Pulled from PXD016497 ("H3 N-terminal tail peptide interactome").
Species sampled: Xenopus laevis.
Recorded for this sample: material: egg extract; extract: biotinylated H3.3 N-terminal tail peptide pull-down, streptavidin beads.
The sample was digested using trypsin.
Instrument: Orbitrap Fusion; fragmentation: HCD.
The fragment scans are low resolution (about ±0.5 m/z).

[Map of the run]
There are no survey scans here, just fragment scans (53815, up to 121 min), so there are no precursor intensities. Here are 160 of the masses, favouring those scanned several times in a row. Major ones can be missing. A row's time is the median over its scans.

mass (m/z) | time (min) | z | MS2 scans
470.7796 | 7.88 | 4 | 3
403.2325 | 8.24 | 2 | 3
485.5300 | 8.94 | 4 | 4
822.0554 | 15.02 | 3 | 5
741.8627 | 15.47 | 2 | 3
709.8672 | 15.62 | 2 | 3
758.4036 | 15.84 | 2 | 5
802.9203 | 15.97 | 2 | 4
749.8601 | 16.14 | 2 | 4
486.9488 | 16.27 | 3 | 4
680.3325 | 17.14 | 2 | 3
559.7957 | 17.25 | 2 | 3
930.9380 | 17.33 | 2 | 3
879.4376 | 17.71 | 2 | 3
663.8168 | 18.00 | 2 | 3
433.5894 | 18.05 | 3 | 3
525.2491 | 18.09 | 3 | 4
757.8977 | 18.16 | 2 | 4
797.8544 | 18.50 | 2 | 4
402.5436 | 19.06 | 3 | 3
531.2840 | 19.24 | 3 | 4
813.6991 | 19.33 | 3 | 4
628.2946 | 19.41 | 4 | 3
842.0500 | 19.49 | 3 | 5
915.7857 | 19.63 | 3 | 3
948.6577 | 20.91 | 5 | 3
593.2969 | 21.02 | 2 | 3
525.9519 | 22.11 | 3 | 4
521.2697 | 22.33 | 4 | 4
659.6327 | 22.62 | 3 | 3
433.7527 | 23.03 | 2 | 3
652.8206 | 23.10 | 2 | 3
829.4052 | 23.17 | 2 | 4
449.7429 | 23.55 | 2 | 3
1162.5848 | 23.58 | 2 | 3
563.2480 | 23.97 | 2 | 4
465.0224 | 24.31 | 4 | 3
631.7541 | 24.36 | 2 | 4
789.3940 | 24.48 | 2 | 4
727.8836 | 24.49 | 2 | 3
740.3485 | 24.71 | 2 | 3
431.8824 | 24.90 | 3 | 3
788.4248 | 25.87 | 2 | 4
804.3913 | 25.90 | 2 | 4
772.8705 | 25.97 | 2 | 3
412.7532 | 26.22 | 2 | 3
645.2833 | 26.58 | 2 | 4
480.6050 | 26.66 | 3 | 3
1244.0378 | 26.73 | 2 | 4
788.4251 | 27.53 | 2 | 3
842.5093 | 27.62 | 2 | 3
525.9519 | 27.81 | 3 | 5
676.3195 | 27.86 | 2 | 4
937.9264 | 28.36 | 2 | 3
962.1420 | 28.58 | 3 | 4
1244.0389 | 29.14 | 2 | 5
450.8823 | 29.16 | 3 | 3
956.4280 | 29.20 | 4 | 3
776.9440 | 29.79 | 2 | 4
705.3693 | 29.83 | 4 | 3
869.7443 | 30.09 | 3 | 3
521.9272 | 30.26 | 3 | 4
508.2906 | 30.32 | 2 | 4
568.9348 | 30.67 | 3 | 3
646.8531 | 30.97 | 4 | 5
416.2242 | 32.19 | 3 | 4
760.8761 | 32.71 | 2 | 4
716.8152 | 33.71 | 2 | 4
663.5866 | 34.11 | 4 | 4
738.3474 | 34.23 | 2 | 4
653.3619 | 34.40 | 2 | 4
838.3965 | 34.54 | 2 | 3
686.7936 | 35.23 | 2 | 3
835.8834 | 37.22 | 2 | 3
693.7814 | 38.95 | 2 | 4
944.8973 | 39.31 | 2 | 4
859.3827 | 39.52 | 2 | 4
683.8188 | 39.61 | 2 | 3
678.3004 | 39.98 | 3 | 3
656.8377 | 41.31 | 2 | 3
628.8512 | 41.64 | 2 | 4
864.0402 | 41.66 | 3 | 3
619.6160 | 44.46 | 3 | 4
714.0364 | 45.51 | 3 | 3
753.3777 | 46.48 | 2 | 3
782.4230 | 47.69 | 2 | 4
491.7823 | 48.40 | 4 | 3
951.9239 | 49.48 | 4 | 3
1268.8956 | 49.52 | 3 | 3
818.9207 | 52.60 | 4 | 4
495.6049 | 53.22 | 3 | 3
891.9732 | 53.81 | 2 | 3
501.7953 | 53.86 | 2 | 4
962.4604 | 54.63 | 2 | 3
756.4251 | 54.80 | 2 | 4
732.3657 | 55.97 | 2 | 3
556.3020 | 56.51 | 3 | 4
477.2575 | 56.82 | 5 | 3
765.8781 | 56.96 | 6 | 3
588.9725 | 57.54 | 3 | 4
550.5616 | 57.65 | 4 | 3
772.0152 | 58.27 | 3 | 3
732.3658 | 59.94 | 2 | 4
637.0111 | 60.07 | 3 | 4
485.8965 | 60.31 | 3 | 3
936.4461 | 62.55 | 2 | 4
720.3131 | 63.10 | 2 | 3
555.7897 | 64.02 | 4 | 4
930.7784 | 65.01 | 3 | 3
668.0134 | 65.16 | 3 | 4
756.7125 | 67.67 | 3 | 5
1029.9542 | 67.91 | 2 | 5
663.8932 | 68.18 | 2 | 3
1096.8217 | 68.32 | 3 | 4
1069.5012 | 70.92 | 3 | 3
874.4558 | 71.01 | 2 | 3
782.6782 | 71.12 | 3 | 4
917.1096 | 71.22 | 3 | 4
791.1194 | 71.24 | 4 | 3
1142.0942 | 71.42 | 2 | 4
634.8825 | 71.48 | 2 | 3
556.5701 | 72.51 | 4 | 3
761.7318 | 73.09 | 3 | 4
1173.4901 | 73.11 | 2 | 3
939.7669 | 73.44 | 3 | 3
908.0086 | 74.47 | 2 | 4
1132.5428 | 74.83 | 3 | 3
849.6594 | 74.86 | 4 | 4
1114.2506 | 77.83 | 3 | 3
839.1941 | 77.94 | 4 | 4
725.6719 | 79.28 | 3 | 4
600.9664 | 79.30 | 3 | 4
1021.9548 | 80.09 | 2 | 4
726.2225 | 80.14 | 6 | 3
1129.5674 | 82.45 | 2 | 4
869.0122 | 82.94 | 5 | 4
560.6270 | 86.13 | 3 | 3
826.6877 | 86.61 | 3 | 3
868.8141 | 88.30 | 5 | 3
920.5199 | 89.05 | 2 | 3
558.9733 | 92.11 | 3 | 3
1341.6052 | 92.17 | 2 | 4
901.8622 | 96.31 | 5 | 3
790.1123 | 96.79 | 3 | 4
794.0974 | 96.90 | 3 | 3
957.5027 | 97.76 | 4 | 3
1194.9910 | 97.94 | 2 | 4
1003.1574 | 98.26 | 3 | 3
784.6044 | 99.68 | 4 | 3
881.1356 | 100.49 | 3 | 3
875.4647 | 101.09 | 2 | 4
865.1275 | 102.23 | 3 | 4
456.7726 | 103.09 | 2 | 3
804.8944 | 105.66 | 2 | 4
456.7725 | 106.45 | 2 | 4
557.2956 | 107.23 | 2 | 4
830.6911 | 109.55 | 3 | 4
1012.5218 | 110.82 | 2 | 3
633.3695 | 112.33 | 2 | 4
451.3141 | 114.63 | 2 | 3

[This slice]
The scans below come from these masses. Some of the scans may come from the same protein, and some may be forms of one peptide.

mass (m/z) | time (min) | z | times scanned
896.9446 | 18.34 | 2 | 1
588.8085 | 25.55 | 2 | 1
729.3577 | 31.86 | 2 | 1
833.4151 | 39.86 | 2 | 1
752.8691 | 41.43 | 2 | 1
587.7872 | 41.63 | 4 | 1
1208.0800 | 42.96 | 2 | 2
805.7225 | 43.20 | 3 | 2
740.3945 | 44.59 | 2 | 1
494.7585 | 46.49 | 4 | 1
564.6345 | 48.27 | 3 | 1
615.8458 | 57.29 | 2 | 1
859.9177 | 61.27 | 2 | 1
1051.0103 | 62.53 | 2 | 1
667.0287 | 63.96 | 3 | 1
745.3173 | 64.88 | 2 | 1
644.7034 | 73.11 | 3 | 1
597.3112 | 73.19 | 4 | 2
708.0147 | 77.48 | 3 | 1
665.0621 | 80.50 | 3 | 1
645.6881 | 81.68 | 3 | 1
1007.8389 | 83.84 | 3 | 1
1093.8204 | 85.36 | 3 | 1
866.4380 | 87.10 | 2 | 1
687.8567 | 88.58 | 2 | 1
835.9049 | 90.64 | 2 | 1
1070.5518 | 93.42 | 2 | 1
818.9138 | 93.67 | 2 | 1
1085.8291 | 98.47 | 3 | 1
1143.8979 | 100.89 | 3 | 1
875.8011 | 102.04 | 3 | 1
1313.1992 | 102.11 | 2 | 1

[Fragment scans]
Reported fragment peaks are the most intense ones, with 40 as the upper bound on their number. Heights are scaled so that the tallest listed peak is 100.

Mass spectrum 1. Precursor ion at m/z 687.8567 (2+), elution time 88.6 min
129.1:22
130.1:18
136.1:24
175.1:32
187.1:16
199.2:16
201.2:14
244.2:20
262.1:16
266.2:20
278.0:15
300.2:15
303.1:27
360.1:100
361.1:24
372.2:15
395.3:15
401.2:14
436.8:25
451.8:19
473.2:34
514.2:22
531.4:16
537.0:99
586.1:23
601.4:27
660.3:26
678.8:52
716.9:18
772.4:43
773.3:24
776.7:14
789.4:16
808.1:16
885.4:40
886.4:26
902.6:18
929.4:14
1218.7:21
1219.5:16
Best hit: [+42.0106]-MEGLIEELRSR
Chance of being right: 99%
Peak identities:
b3: 360.1
y9(2+): 537.0
prec-H2O(2+): 678.8
y6-NH3: 772.4
y7-NH3: 885.4
b4: 473.2
y1: 175.1
b2: 303.1
y10(2+): 601.4
y7-NH3+i: 886.4
y5: 660.3
y6-NH3+i: 773.3
b3+i: 361.1
b5: 586.1
y4-NH3: 514.2
y7(2+): 451.8
y7: 902.6
y6: 789.4
y2: 262.1
y4: 531.4
y6(2+): 395.3
a8: 929.4
y3-NH3: 401.2

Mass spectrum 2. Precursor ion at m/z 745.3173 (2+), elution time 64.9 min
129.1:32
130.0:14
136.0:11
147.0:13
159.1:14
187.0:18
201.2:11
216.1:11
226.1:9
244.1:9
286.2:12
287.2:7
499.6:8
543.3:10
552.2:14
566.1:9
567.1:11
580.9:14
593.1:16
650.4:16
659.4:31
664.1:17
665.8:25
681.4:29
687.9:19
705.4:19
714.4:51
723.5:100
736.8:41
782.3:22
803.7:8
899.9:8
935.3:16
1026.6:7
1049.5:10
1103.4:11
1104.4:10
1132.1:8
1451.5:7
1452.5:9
Best hit: no peptide assigned

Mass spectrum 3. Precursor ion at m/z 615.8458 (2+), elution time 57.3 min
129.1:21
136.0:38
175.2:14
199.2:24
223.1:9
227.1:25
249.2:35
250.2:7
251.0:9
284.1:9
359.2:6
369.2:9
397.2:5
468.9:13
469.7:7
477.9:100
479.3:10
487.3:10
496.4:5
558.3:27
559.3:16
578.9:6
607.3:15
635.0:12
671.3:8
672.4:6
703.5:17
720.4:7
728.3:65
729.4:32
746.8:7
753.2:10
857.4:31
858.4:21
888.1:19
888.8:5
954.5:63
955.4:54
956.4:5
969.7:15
Best hit: LYPEGLAQLAR
Chance of being right: 99%
Peak identities:
y9(2+): 477.9
y7: 728.3
y9: 954.5
imm Y: 136.0
a2: 249.2
y7+i: 729.4
y8: 857.4
y5: 558.3
y8+i: 858.4
y1: 175.2
y9-H2O(2+): 468.9
y4: 487.3
y6: 671.3
y3: 359.2

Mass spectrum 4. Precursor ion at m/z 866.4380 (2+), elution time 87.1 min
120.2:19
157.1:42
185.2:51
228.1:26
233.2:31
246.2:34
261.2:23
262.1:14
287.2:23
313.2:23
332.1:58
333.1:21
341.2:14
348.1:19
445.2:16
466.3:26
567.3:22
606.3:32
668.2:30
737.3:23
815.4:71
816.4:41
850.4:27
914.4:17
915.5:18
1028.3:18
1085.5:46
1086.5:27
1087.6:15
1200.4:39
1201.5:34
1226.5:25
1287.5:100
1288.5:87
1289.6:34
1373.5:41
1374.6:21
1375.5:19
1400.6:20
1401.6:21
Best hit: AIFLSDGNVFTTGFSR
Chance of being right: 99%
Peak identities:
y12: 1287.5
y12+i: 1288.5
y7: 815.4
b3: 332.1
b2: 185.2
y10: 1085.5
a2: 157.1
y7+i: 816.4
y11: 1200.4
y11+i: 1201.5
y6: 668.2
y10+i: 1086.5
y4: 466.3
y5: 567.3
y13+i: 1401.6
y13: 1400.6
imm F: 120.2
y9: 1028.3
y8: 914.4
b4: 445.2

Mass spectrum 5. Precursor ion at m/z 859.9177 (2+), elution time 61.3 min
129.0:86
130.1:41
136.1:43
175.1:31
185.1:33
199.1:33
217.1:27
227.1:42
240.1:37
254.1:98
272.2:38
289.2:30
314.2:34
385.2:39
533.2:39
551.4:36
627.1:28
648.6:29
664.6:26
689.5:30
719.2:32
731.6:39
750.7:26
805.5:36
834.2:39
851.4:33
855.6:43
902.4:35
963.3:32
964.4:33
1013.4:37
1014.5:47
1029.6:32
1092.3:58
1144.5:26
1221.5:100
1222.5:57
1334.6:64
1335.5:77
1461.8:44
Best hit: ASLLLEEEDGEMINR
Chance of being right: 99%
Peak identities:
y10: 1221.5
b3-H2O: 254.1
y11: 1334.6
y9: 1092.3
y10+i: 1222.5
b4: 385.2
y7: 834.2
y4: 533.2
b3: 272.2
y8: 963.3
y6: 719.2
y1: 175.1
y2: 289.2
b6: 627.1

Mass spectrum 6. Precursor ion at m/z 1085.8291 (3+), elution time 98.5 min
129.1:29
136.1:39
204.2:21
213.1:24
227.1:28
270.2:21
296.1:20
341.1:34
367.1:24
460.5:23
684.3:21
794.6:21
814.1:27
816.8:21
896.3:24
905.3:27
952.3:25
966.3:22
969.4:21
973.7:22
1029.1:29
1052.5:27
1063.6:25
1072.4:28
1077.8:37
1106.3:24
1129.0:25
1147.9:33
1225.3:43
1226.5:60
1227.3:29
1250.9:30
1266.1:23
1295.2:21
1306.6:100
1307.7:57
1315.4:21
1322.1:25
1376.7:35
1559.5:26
Best hit: KSDLFQDDLYPDTAGPDAPIEAEDWFDGK
Chance of being right: 60%
Peak identities:
y11: 1306.6
y11+i: 1307.7
b10: 1225.3
imm Y: 136.1
y1-H2O: 129.1
y7: 896.3
y2: 204.2
b5(2+): 296.1

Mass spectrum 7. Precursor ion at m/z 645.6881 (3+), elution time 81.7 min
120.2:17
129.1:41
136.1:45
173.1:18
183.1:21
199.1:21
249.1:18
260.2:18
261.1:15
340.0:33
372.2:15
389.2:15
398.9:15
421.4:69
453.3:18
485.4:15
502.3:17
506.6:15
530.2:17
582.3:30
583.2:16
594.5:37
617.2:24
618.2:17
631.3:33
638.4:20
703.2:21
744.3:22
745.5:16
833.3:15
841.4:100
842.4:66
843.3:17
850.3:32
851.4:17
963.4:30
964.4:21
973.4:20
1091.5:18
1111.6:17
Best hit: TKELQSYLMPLEIELK
Chance of being right: 99%
Peak identities:
y7: 841.4
y7(2+): 421.4
y7+i: 842.4
imm Y: 136.1
y1-H2O: 129.1
y5: 631.3
b7: 850.3
b5-H2O: 582.3
b8: 963.4
y6: 744.3
b8+i: 964.4
y2: 260.2
y4: 502.3
b7+i: 851.4
b7-NH3: 833.3
y3: 389.2

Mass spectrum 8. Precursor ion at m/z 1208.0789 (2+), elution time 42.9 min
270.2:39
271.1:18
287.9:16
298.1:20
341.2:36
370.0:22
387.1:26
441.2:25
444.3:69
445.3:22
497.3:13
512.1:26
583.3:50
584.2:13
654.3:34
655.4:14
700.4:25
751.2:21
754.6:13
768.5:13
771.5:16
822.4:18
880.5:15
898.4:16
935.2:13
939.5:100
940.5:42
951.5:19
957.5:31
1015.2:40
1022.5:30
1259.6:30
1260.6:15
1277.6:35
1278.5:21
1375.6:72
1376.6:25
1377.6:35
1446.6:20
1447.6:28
Best hit: LSSVPSGGAAAAAPAST[+79.9663]PAAGGAAPAEK
Chance of being right: 80%
Competing matches: LSSVPSGGAAAAAPAS[+79.9663]TPAAGGAAPAEK (10%)
The site of the modification is ambiguous.
Peak identities for the leading candidate:
y11: 939.5
y15: 1375.6
y4: 444.3
y11+i: 940.5
y24(2+): 1015.2
b3-H2O: 270.2
y15-H3PO4: 1277.6
y23-H2O(2+): 957.5
y12-H3PO4 or b13-H2O: 1022.5
b4: 387.1
y15+i: 1376.6
y8: 700.4
y4+i: 445.3
y14: 1278.5
y16: 1446.6
b12-H2O: 951.5
y9: 771.5
b11: 898.4
b11-H2O: 880.5
y5-H2O: 497.3

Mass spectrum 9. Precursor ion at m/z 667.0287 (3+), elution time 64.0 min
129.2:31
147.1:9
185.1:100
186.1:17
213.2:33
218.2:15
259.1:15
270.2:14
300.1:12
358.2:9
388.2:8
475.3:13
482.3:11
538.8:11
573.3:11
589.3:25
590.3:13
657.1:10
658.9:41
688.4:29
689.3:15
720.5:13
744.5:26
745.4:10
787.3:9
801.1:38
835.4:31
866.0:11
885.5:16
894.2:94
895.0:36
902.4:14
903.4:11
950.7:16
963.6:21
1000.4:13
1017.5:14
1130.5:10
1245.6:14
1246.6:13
Best hit: VIGELGGKDLDDVVNSGLAK
Chance of being right: 99%
Peak identities:
a2: 185.1
y18(2+): 894.2
y16(2+): 801.1
b2: 213.2
y1-H2O: 129.2
y7: 688.4
y15(2+): 744.5
y6: 589.3
y19(2+): 950.7
y7+i: 689.3
y2: 218.2
y10: 1017.5
y12: 1245.6
b3: 270.2
y9: 902.4
y12+i: 1246.6
y6+i: 590.3
y5: 475.3
y11: 1130.5
y1: 147.1
y8: 787.3
y4: 388.2

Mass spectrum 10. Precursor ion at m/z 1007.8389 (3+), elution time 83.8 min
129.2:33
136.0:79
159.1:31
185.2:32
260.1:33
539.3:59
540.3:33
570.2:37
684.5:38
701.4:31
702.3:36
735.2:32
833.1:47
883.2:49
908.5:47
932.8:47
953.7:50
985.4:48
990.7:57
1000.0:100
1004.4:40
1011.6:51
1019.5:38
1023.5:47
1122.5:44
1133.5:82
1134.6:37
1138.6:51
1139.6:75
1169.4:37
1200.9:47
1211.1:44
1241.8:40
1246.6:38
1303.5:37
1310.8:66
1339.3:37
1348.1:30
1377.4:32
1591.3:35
Best hit: none found

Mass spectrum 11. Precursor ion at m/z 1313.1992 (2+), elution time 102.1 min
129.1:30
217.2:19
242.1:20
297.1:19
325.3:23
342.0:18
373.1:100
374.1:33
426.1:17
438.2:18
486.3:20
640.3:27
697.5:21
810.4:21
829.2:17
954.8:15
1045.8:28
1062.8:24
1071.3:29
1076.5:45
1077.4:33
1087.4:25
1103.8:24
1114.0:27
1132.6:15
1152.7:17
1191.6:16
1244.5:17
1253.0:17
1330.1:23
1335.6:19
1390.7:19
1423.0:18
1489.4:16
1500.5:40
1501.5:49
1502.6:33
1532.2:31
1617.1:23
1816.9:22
Best hit: MLQLPNLSLDPLTISTQQTQQQK
Chance of being right: 90%
Peak identities:
b3: 373.1
y9: 1076.5
y9+i: 1077.4
b3+i: 374.1
y1-H2O: 129.1
b7: 810.4
b6: 697.5
b4: 486.3
a2: 217.2
b12: 1335.6
y21(2+): 1191.6

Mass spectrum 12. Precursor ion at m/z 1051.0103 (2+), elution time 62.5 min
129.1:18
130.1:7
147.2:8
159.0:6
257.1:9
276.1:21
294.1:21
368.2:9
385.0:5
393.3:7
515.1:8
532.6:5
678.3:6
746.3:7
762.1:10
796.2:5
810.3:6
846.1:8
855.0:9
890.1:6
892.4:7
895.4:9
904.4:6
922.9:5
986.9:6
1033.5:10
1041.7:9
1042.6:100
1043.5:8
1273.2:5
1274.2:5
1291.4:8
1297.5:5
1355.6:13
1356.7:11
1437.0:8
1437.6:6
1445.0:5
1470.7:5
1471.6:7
Best hit: QGAQFVDYRPESGSWVFK
Chance of being right: 99%
Peak identities:
y2: 294.1
y2-H2O: 276.1
y1-H2O: 129.1
y11: 1355.6
y11+i: 1356.7
b14(2+): 762.1
b4-NH3: 368.2
b15(2+): 855.0
b16-H2O(2+): 895.4
b3: 257.1
y1: 147.2
b5-NH3: 515.1
y3: 393.3
b8-NH3: 892.4
b7: 746.3
y7: 810.3
y11(2+): 678.3
b16(2+): 904.4
imm W: 159.0
y17(2+): 986.9
y15(2+): 922.9
b4: 385.0
y12: 1470.7

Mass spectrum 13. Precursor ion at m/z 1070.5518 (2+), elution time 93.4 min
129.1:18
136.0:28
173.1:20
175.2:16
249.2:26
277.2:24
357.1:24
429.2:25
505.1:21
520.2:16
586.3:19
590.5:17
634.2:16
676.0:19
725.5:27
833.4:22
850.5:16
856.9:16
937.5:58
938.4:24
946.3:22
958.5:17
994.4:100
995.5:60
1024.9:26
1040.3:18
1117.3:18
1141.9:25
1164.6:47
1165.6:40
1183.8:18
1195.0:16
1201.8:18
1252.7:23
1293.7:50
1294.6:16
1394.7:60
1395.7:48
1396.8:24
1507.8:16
Best hit: YLQDLLTEGLGPSYTNLSR
Chance of being right: 99%
Peak identities:
y9: 994.4
y9+i: 995.5
y13: 1394.7
y8: 937.5
y12: 1293.7
y13+i: 1395.7
y11: 1164.6
y11+i: 1165.6
a2: 249.2
b2: 277.2
y8+i: 938.4
y5: 590.5
b8-H2O: 958.5
y14: 1507.8
y12+i: 1294.6
b4: 520.2
y1: 175.2

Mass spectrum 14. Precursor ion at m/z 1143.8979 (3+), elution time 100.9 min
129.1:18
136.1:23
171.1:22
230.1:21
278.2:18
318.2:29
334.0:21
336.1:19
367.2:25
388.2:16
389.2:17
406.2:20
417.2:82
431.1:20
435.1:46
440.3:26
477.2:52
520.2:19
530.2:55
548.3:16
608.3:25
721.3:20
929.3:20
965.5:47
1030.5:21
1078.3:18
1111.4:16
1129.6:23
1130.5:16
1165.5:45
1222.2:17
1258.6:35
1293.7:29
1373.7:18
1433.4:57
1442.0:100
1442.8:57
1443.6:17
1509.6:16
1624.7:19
Best hit: VAYTIPITKPTSGFTVEDSEQSLDELMAQMK
Chance of being right: 99%
Peak identities:
y26(2+): 1442.0
b4-H2O: 417.2
b5-H2O: 530.2
y4: 477.2
y8: 965.5
b4: 435.1
y10: 1165.5
y11: 1293.7
y5: 608.3
imm Y: 136.1
b2: 171.1
b3: 334.0
y25(3+): 929.3
y3: 406.2
y6: 721.3
a5: 520.2
y14: 1624.7
y2: 278.2
y1-H2O: 129.1
y3-NH3: 389.2
y22(2+): 1222.2
b5: 548.3
y13: 1509.6
y3-H2O: 388.2

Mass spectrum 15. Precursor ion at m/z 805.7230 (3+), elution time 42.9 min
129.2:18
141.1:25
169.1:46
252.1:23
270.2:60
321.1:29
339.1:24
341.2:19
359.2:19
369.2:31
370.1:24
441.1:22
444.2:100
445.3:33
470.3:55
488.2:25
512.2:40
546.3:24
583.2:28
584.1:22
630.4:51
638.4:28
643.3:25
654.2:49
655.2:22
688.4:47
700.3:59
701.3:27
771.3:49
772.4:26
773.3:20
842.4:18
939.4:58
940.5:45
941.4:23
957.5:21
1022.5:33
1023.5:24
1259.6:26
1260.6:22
Best hit: LSSVPSGGAAAAAPAST[+79.9663]PAAGGAAPAEK
Chance of being right: 75%
Competing matches: LSSVPSGGAAAAAPAS[+79.9663]TPAAGGAAPAEK (5%)
The site of the modification is ambiguous.
Peak identities for the leading candidate:
y4: 444.2
b3-H2O: 270.2
y8: 700.3
y11: 939.4
y11(2+): 470.3
y9: 771.3
y15(2+): 688.4
y12-H3PO4 or b13-H2O: 1022.5
y4+i: 445.3
b4-H2O: 369.2
y8+i: 701.3
y9+i: 772.4
y7: 643.3
y23-H2O(2+): 957.5
a4: 359.2
y10: 842.4

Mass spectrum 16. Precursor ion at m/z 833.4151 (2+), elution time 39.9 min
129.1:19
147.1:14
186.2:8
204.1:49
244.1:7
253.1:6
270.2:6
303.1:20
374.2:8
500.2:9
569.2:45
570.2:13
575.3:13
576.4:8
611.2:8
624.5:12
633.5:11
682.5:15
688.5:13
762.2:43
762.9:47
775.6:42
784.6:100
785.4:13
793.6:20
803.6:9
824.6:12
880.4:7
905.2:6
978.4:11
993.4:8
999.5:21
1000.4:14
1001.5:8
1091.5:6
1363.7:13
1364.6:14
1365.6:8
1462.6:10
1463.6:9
Best hit: LRETS[+79.9663]PVDISNAVGK
Chance of being right: 90%
Competing matches: LRET[+79.9663]SPVDISNAVGK (5%)
The site of the modification is ambiguous.
Peak identities for the leading candidate:
prec-H3PO4(2+): 784.6
y2: 204.1
b5-H3PO4: 569.2
y10: 999.5
y3: 303.1
y1-H2O: 129.1
b12(2+): 682.5
b13-H3PO4: 1364.6
y1: 147.1
y10+i: 1000.4
b5-H3PO4+i: 570.2
y6: 575.3
y7: 688.5
b12: 1363.7
prec-H2O(2+): 824.6
b12-H3PO4(2+): 633.5
b8: 978.4
b13: 1462.6
y8: 803.6
b4: 500.2
b13+i: 1463.6
b9-H3PO4: 993.4
y4: 374.2
b13-H3PO4+i: 1365.6
y2-H2O: 186.2
b8-H3PO4: 880.4
b2-NH3: 253.1
b9: 1091.5
b2: 270.2

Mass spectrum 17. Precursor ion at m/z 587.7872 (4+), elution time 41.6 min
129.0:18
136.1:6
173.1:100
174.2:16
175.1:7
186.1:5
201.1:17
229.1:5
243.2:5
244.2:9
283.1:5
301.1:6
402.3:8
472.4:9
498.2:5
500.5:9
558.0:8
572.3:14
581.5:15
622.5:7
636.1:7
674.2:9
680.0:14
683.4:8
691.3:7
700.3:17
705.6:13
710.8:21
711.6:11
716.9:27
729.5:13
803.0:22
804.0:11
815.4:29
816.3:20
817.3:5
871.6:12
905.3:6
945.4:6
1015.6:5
Best hit: SLENYHFVDENGKDQGINIR
Chance of being right: 99%
Peak identities:
a2: 173.1
y7: 815.4
y18(3+): 716.9
y14(2+): 803.0
y7+i: 816.3
b2: 201.1
y6: 700.3
y15(3+): 581.5
y5: 572.3
y12(2+): 680.0
y13(2+): 729.5
y15(2+): 871.6
y8(2+): 472.4
y10(2+): 558.0
y6-NH3: 683.4
y3: 402.3
y11(2+): 622.5
imm Y: 136.1
y4-NH3: 498.2

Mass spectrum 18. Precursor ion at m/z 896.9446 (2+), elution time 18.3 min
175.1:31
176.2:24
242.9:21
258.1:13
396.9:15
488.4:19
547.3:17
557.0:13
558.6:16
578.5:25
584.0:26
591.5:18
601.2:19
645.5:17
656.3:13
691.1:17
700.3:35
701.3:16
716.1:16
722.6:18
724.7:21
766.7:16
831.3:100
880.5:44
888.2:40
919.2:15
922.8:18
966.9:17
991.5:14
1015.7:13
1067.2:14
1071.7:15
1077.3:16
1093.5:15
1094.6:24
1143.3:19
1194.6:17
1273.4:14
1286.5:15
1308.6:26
Best hit: NQENNTTKYPDIISR
Chance of being right: 99%
Peak identities:
prec-H2O(2+): 888.2
y6: 700.3
y1: 175.1
b2: 242.9
y4: 488.4
y11-H2O(2+): 645.5
b9(2+) or y9(2+): 547.3
b9: 1093.5
y8: 991.5

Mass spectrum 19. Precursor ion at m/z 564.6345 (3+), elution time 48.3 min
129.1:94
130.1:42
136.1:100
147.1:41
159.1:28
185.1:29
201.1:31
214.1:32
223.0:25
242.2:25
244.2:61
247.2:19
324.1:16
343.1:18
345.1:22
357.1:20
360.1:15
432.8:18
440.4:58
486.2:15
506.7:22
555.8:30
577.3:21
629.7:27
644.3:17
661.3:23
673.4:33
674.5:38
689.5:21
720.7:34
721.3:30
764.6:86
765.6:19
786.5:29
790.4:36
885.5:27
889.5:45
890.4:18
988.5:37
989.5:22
Best hit: TGGEMDIVVTSVKEVK
Chance of being right: 90%
Peak identities:
y1-H2O: 129.1
b15-H2O(2+): 764.6
y8: 889.5
y1: 147.1
y12(2+): 674.5
y9: 988.5
y7: 790.4
b2: 159.1
b4: 345.1
y9+i: 989.5
y6: 689.5
y3-H2O: 357.1
y8+i: 890.4

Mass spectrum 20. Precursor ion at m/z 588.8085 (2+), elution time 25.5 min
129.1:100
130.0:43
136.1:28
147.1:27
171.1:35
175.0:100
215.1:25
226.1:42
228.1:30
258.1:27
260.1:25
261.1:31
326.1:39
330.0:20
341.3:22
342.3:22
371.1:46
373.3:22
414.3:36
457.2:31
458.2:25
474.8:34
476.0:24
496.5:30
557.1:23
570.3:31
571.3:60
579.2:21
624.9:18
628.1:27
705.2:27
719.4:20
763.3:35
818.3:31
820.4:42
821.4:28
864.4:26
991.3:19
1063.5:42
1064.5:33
Best hit: IGSTIDDTINK
Chance of being right: 99%
Peak identities:
y1-H2O: 129.1
y10: 1063.5
b2: 171.1
y10+i: 1064.5
y2: 261.1
y7: 818.3
y6: 705.2
b3: 258.1
y1: 147.1
b4-H2O: 341.3

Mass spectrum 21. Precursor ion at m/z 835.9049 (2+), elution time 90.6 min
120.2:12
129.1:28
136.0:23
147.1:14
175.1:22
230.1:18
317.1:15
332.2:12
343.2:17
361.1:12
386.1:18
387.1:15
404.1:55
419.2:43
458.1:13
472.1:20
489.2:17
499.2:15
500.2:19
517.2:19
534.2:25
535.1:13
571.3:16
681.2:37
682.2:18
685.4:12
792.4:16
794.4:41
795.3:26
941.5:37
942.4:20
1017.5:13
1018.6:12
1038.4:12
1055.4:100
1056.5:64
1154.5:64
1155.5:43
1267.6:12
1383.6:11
Best hit: SSNDLVNFLFDSGQK
Chance of being right: 99%
Peak identities:
y9: 1055.4
y10: 1154.5
y9+i: 1056.5
b4: 404.1
y10+i: 1155.5
y4: 419.2
y7: 794.4
y6: 681.2
y8: 941.5
y1-H2O: 129.1
y7+i: 795.3
y5: 534.2
b2: 175.1
y8+i: 942.4
b5: 517.2
b5-NH3: 500.2
y6+i: 682.2
b4-H2O: 386.1
a5: 489.2
y14(2+): 792.4
b5-H2O: 499.2
y1 or a2: 147.1
imm F: 120.2
y9-NH3: 1038.4
y11: 1267.6
y3: 332.2

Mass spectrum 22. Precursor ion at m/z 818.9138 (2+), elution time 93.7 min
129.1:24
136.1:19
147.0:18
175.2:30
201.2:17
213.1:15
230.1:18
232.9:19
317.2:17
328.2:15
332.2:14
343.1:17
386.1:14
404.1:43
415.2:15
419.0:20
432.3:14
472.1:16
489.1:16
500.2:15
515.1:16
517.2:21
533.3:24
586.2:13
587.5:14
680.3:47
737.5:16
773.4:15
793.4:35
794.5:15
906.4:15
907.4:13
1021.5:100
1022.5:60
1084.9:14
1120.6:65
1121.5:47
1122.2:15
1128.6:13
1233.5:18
Best hit: SSNDLVDLLFNSGQK
Chance of being right: 99%
Peak identities:
y9: 1021.5
y10: 1120.6
y9+i: 1022.5
y10+i: 1121.5
y6: 680.3
b4: 404.1
y7: 793.4
b2: 175.2
y5: 533.3
y1-H2O: 129.1
b5: 517.2
y11: 1233.5
y1 or a2: 147.0
y5-H2O: 515.1
a5: 489.1
y7+i: 794.5
y8: 906.4
b5-NH3: 500.2
y3: 332.2
b4-H2O: 386.1

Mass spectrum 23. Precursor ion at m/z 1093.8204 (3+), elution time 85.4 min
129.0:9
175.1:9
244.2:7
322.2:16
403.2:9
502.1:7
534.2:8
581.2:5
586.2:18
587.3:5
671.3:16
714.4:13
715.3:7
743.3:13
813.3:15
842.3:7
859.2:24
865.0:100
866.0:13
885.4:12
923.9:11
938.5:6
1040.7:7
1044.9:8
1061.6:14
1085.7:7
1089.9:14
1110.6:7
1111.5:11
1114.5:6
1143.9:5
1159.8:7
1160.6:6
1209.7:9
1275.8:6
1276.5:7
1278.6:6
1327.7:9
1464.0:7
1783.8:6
Best hit: LNSEGDDTEVVGEEEDVSVYDIVDHPDFR
Chance of being right: 90%
Peak identities:
y2: 322.2
y5: 671.3
b7-NH3: 714.4
y7: 885.4
y1: 175.1
y4: 534.2
y10: 1276.5
y19(2+): 1110.6
b7-NH3+i: 715.3

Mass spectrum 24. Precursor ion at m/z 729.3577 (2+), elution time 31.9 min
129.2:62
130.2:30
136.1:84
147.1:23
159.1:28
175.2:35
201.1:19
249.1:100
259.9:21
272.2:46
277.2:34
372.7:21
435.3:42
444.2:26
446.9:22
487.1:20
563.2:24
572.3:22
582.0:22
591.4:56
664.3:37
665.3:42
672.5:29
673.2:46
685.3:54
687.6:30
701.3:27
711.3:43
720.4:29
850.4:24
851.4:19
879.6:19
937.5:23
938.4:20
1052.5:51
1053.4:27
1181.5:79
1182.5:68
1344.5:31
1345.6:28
Best hit: IYEDSWTKYPR
Chance of being right: 99%
Peak identities:
a2: 249.1
imm Y: 136.1
y9: 1181.5
y9+i: 1182.5
y9(2+): 591.4
y8: 1052.5
y10(2+): 673.2
y2: 272.2
y3: 435.3
y5: 664.3
y1: 175.2
b2: 277.2
y10: 1344.5
prec-H2O(2+): 720.4
imm W: 159.1
y10+i: 1345.6
y8+i: 1053.4
y6: 850.4
y4: 563.2
y7: 937.5

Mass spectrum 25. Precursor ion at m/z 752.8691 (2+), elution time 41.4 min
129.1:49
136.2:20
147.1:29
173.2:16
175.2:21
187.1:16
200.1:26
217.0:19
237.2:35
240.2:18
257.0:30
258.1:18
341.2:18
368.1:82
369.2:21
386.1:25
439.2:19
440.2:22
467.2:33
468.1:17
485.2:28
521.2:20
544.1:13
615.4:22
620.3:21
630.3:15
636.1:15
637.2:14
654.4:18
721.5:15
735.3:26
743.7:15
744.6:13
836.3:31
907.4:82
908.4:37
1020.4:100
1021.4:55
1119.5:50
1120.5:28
Best hit: EGAQVIATDVNEMK
Chance of being right: 99%
Peak identities:
y9: 1020.4
b4-H2O: 368.1
y8: 907.4
y9+i: 1021.4
y10: 1119.5
y1-H2O: 129.1
y8+i: 908.4
b5-H2O: 467.2
y7: 836.3
y1: 147.1
y10+i: 1120.5
b5: 485.2
y6: 735.3
b4: 386.1
y11-H2O(2+): 615.4
y5: 620.3
b4-H2O+i: 369.2
y4: 521.2
b3-H2O: 240.2
b3: 258.1
b2: 187.1
prec-H2O(2+): 743.7

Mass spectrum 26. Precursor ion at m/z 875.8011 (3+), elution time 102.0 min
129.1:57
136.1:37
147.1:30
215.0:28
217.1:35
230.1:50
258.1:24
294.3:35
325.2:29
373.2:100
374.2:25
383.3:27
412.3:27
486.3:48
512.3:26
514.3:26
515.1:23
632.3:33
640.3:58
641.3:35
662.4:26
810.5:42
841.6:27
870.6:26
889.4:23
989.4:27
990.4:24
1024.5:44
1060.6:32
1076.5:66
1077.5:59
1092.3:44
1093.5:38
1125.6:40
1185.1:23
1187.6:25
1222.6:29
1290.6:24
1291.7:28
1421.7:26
The same neutral mass as scan 11, at another charge and at about the same time. The peaks in common include that scan's b3, b4, b7 and y9.
Best hit: MLQLPNLSLDPLTISTQQTQQQK
Chance of being right: 90%
Peak identities:
b3: 373.2
y9: 1076.5
y1-H2O: 129.1
b4: 486.3
b7: 810.5
b10: 1125.6
a2: 217.1
y5: 632.3
y1: 147.1
b11: 1222.6
y8: 989.4
y4-NH3: 514.3
b3+i: 374.2
y2-NH3: 258.1
y11: 1290.6

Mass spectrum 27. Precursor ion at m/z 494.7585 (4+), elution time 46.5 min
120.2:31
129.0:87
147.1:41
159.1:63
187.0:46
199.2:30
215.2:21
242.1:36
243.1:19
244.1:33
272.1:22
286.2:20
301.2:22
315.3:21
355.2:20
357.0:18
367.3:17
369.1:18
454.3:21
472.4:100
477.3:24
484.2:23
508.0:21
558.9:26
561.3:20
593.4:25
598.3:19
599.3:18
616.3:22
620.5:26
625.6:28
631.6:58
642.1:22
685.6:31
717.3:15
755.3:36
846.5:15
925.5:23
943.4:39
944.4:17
Best hit: GEVFSVLETAPESHAFKK
Chance of being right: 90%
Peak identities:
y8(2+): 472.4
y1-H2O: 129.0
a2: 159.1
b2: 187.0
y1: 147.1
y8: 943.4
imm F: 120.2
y8-H2O: 925.5
y9(2+): 508.0
b3: 286.2
y8+i: 944.4
y6: 717.3
y7: 846.5

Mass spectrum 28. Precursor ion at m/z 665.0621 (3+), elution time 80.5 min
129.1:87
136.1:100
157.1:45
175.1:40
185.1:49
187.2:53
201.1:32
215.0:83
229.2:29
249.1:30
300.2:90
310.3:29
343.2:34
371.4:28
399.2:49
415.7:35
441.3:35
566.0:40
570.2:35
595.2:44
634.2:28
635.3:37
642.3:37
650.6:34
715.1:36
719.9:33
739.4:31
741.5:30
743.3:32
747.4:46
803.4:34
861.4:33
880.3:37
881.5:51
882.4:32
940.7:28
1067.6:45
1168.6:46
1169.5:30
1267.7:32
Best hit: AIDVITIVTGEPLTVKPAR
Chance of being right: 99%
Peak identities:
b3: 300.2
y8: 881.5
b4: 399.2
b2: 185.1
y11: 1168.6
a2 or y1-H2O: 157.1
y10: 1067.6
y1: 175.1
y5: 570.2
y8(2+): 441.3
y3: 343.2
y8+i: 882.4
y12: 1267.7
y14(2+): 741.5
y11+i: 1169.5
y2-NH3: 229.2
y12(2+): 634.2

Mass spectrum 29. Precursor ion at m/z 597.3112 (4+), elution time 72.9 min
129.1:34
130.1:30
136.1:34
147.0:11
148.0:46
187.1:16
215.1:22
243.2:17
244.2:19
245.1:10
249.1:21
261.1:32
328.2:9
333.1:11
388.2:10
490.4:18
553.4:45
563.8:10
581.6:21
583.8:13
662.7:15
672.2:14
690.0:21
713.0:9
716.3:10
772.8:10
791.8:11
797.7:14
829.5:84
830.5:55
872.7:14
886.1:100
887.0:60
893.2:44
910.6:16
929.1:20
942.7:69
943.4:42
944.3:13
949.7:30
Best hit: no reliable match

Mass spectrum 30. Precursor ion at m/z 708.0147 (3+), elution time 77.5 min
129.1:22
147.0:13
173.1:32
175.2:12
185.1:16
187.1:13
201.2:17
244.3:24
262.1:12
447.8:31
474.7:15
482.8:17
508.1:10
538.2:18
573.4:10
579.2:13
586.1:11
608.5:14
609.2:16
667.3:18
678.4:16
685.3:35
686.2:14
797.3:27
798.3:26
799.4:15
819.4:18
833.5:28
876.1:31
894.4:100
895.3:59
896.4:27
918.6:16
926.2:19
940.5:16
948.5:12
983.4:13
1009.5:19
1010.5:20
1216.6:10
Best hit: HSMETVITTLDPGMASYIR
Chance of being right: 99%
Peak identities:
y8: 894.4
y8+i: 895.3
b6: 685.3
y8(2+): 447.8
y7: 797.3
y9: 1009.5
b6-H2O: 667.3
y4: 538.2
y15(2+): 819.4
y17-H2O(2+): 940.5
y5: 609.2
b6+i: 686.2
y1: 175.2
b5: 586.1

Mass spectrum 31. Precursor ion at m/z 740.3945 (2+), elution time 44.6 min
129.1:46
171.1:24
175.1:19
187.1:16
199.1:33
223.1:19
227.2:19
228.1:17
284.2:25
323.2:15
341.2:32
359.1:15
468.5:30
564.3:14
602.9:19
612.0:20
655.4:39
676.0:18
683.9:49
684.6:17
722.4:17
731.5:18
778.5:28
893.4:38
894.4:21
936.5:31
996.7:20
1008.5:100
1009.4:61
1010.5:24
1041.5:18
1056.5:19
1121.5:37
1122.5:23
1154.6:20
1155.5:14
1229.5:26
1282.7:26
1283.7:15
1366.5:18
Against scan 20, the neutral mass is about 303.17 Da heavier. Shared peaks include that scan's b2. Shifted by that mass: that scan's y2 to 564.3 (y4 here), y6 to 1008.5 (y8 here), y7 to 1121.5 (y9 here), y10 to 1366.5 (y12 here).
Best hit: IGSTIDDTINKFR
Chance of being right: 99%
Peak identities:
y8: 1008.5
y8+i: 1009.4
y12(2+): 683.9
y11(2+): 655.4
y7: 893.4
y9: 1121.5
b4-H2O: 341.2
y6: 778.5
b2: 171.1
y9+i: 1122.5
y7+i: 894.4
y10(2+): 612.0
y10-H2O(2+): 602.9
y1: 175.1
prec-H2O(2+): 731.5
y12: 1366.5
b4: 359.1
y4: 564.3

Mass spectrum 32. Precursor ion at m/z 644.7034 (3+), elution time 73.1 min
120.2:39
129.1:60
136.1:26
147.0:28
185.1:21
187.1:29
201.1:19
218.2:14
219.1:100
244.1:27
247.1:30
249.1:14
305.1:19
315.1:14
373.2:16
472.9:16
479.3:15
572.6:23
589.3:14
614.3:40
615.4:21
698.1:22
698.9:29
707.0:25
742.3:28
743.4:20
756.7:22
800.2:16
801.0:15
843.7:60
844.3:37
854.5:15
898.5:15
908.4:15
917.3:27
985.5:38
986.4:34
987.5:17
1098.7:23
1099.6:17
Best hit: VFSSVQWLSGVKPVLSAK
Chance of being right: 99%
Peak identities:
a2: 219.1
y16(2+): 843.7
y1-H2O: 129.1
y6: 614.3
imm F: 120.2
y10: 985.5
b2: 247.1
y1: 147.0
y7: 742.3
y17(2+): 917.3
y13(2+): 707.0
y11: 1098.7
y13-H2O(2+): 698.1
y14(2+): 756.7
y6+i: 615.4
y3: 305.1
y11+i: 1099.6
y15(2+): 800.2
y17-NH3(2+) or y17-H2O(2+): 908.4
y9: 898.5
y2: 218.2

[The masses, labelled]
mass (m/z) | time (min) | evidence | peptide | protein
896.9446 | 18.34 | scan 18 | NQENNTTKYPDIISR | lig1
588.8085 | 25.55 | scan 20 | IGSTIDDTINK | clint1.S
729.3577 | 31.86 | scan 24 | IYEDSWTKYPR | N-alpha-acetyltransferase 15, NatA auxiliary subunit (A0A974DZH3)
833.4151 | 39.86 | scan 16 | LRETS[+79.9663]PVDISNAVGK (site uncertain) | ubap2.S
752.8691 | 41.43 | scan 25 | EGAQVIATDVNEMK | bdh2
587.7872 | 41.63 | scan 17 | SLENYHFVDENGKDQGINIR | clint1.S
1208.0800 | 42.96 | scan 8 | LSSVPSGGAAAAAPAST[+79.9663]PAAGGAAPAEK (site uncertain) | rplp2l.S
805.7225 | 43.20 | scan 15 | LSSVPSGGAAAAAPAST[+79.9663]PAAGGAAPAEK (uncertain) | rplp2l.S, if the peptide is right
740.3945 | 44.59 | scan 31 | IGSTIDDTINKFR | clint1.S
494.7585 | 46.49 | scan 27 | GEVFSVLETAPESHAFKK | (E3-independent) E2 ubiquitin-conjugating enzyme (A0A8J1LUY0)
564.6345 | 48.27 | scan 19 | TGGEMDIVVTSVKEVK | prrc1-a
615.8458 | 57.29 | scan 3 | LYPEGLAQLAR | V-type proton ATPase subunit (A0A974HN83)
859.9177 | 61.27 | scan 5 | ASLLLEEEDGEMINR | nup98l.L
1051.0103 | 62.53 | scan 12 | QGAQFVDYRPESGSWVFK | nup98l.L
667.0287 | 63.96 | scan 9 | VIGELGGKDLDDVVNSGLAK | rplp2l.S
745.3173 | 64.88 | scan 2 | unknown | -
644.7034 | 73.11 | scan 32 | VFSSVQWLSGVKPVLSAK | (E3-independent) E2 ubiquitin-conjugating enzyme (A0A8J1LUY0)
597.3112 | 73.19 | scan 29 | unknown | -
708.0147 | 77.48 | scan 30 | HSMETVITTLDPGMASYIR | prrc1-a (or a close relative)
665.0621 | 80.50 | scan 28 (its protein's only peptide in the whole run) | AIDVITIVTGEPLTVKPAR | traf3ip1.L (rests on one peptide)
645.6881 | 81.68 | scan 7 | TKELQSYLMPLEIELK | nup98l.L
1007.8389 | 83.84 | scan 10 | unknown | -
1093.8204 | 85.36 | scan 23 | LNSEGDDTEVVGEEEDVSVYDIVDHPDFR | (E3-independent) E2 ubiquitin-conjugating enzyme (A0A8J1LUY0)
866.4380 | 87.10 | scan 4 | AIFLSDGNVFTTGFSR | coro1c.S
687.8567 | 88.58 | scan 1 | [+42.0106]-MEGLIEELRSR | uba5
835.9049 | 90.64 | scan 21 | SSNDLVNFLFDSGQK | clint1.S
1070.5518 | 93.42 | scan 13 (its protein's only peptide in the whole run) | YLQDLLTEGLGPSYTNLSR | LOC495502 protein (Q3B8L5) (rests on one peptide)
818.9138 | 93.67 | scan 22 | SSNDLVDLLFNSGQK | a variant or close relative of clint1.S
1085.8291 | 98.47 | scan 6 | KSDLFQDDLYPDTAGPDAPIEAEDWFDGK (uncertain) | coro1c.S, if the peptide is right
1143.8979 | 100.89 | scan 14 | VAYTIPITKPTSGFTVEDSEQSLDELMAQMK | uba5
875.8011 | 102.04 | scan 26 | MLQLPNLSLDPLTISTQQTQQQK | ubap2.S
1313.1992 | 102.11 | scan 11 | MLQLPNLSLDPLTISTQQTQQQK | ubap2.S

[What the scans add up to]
- Scans 1 and 14: 2 peptides of Ubiquitin-like modifier-activating enzyme 5 (uba5, Q3KQ23). These scans cover residues 1-11 and 365-395 of its 397 residues.
- Scans 5, 7 and 12: 3 peptides of Nuclear pore complex protein Nup98-Nup96 (nup98l.L, A0A8J1MAR3). These scans cover residues 844-861, 980-994 and 1184-1199 of its 1793 residues.
- Scans 8 and 9: 2 peptides of Large ribosomal subunit protein P2 (rplp2l.S, A4FVF5). These scans cover residues 42-89 of its 111 residues. Scan 15 may belong here too.
- Scans 11, 16 and 26: 2 peptides of Ubiquitin-associated protein 2 isoform X1 (ubap2.S, A0A8J0U316). These scans cover residues 504-541 of its 1197 residues.
- Scans 17, 20, 21, 22 and 31: 5 peptides of Clathrin interactor 1 S homeolog (clint1.S, Q63ZU4) or of its close relatives.
- Scans 19 and 30: 2 peptides of Protein PRRC1-A (prrc1-a, A6H8J1). These scans cover residues 232-266 of its 442 residues. 1 of the peptides could also come from a close relative.
- Scans 23, 27 and 32: 3 peptides of (E3-independent) E2 ubiquitin-conjugating enzyme (LOC108701130, A0A8J1LUY0). These scans cover residues 254-271, 605-633 and 905-922 of its 1280 residues.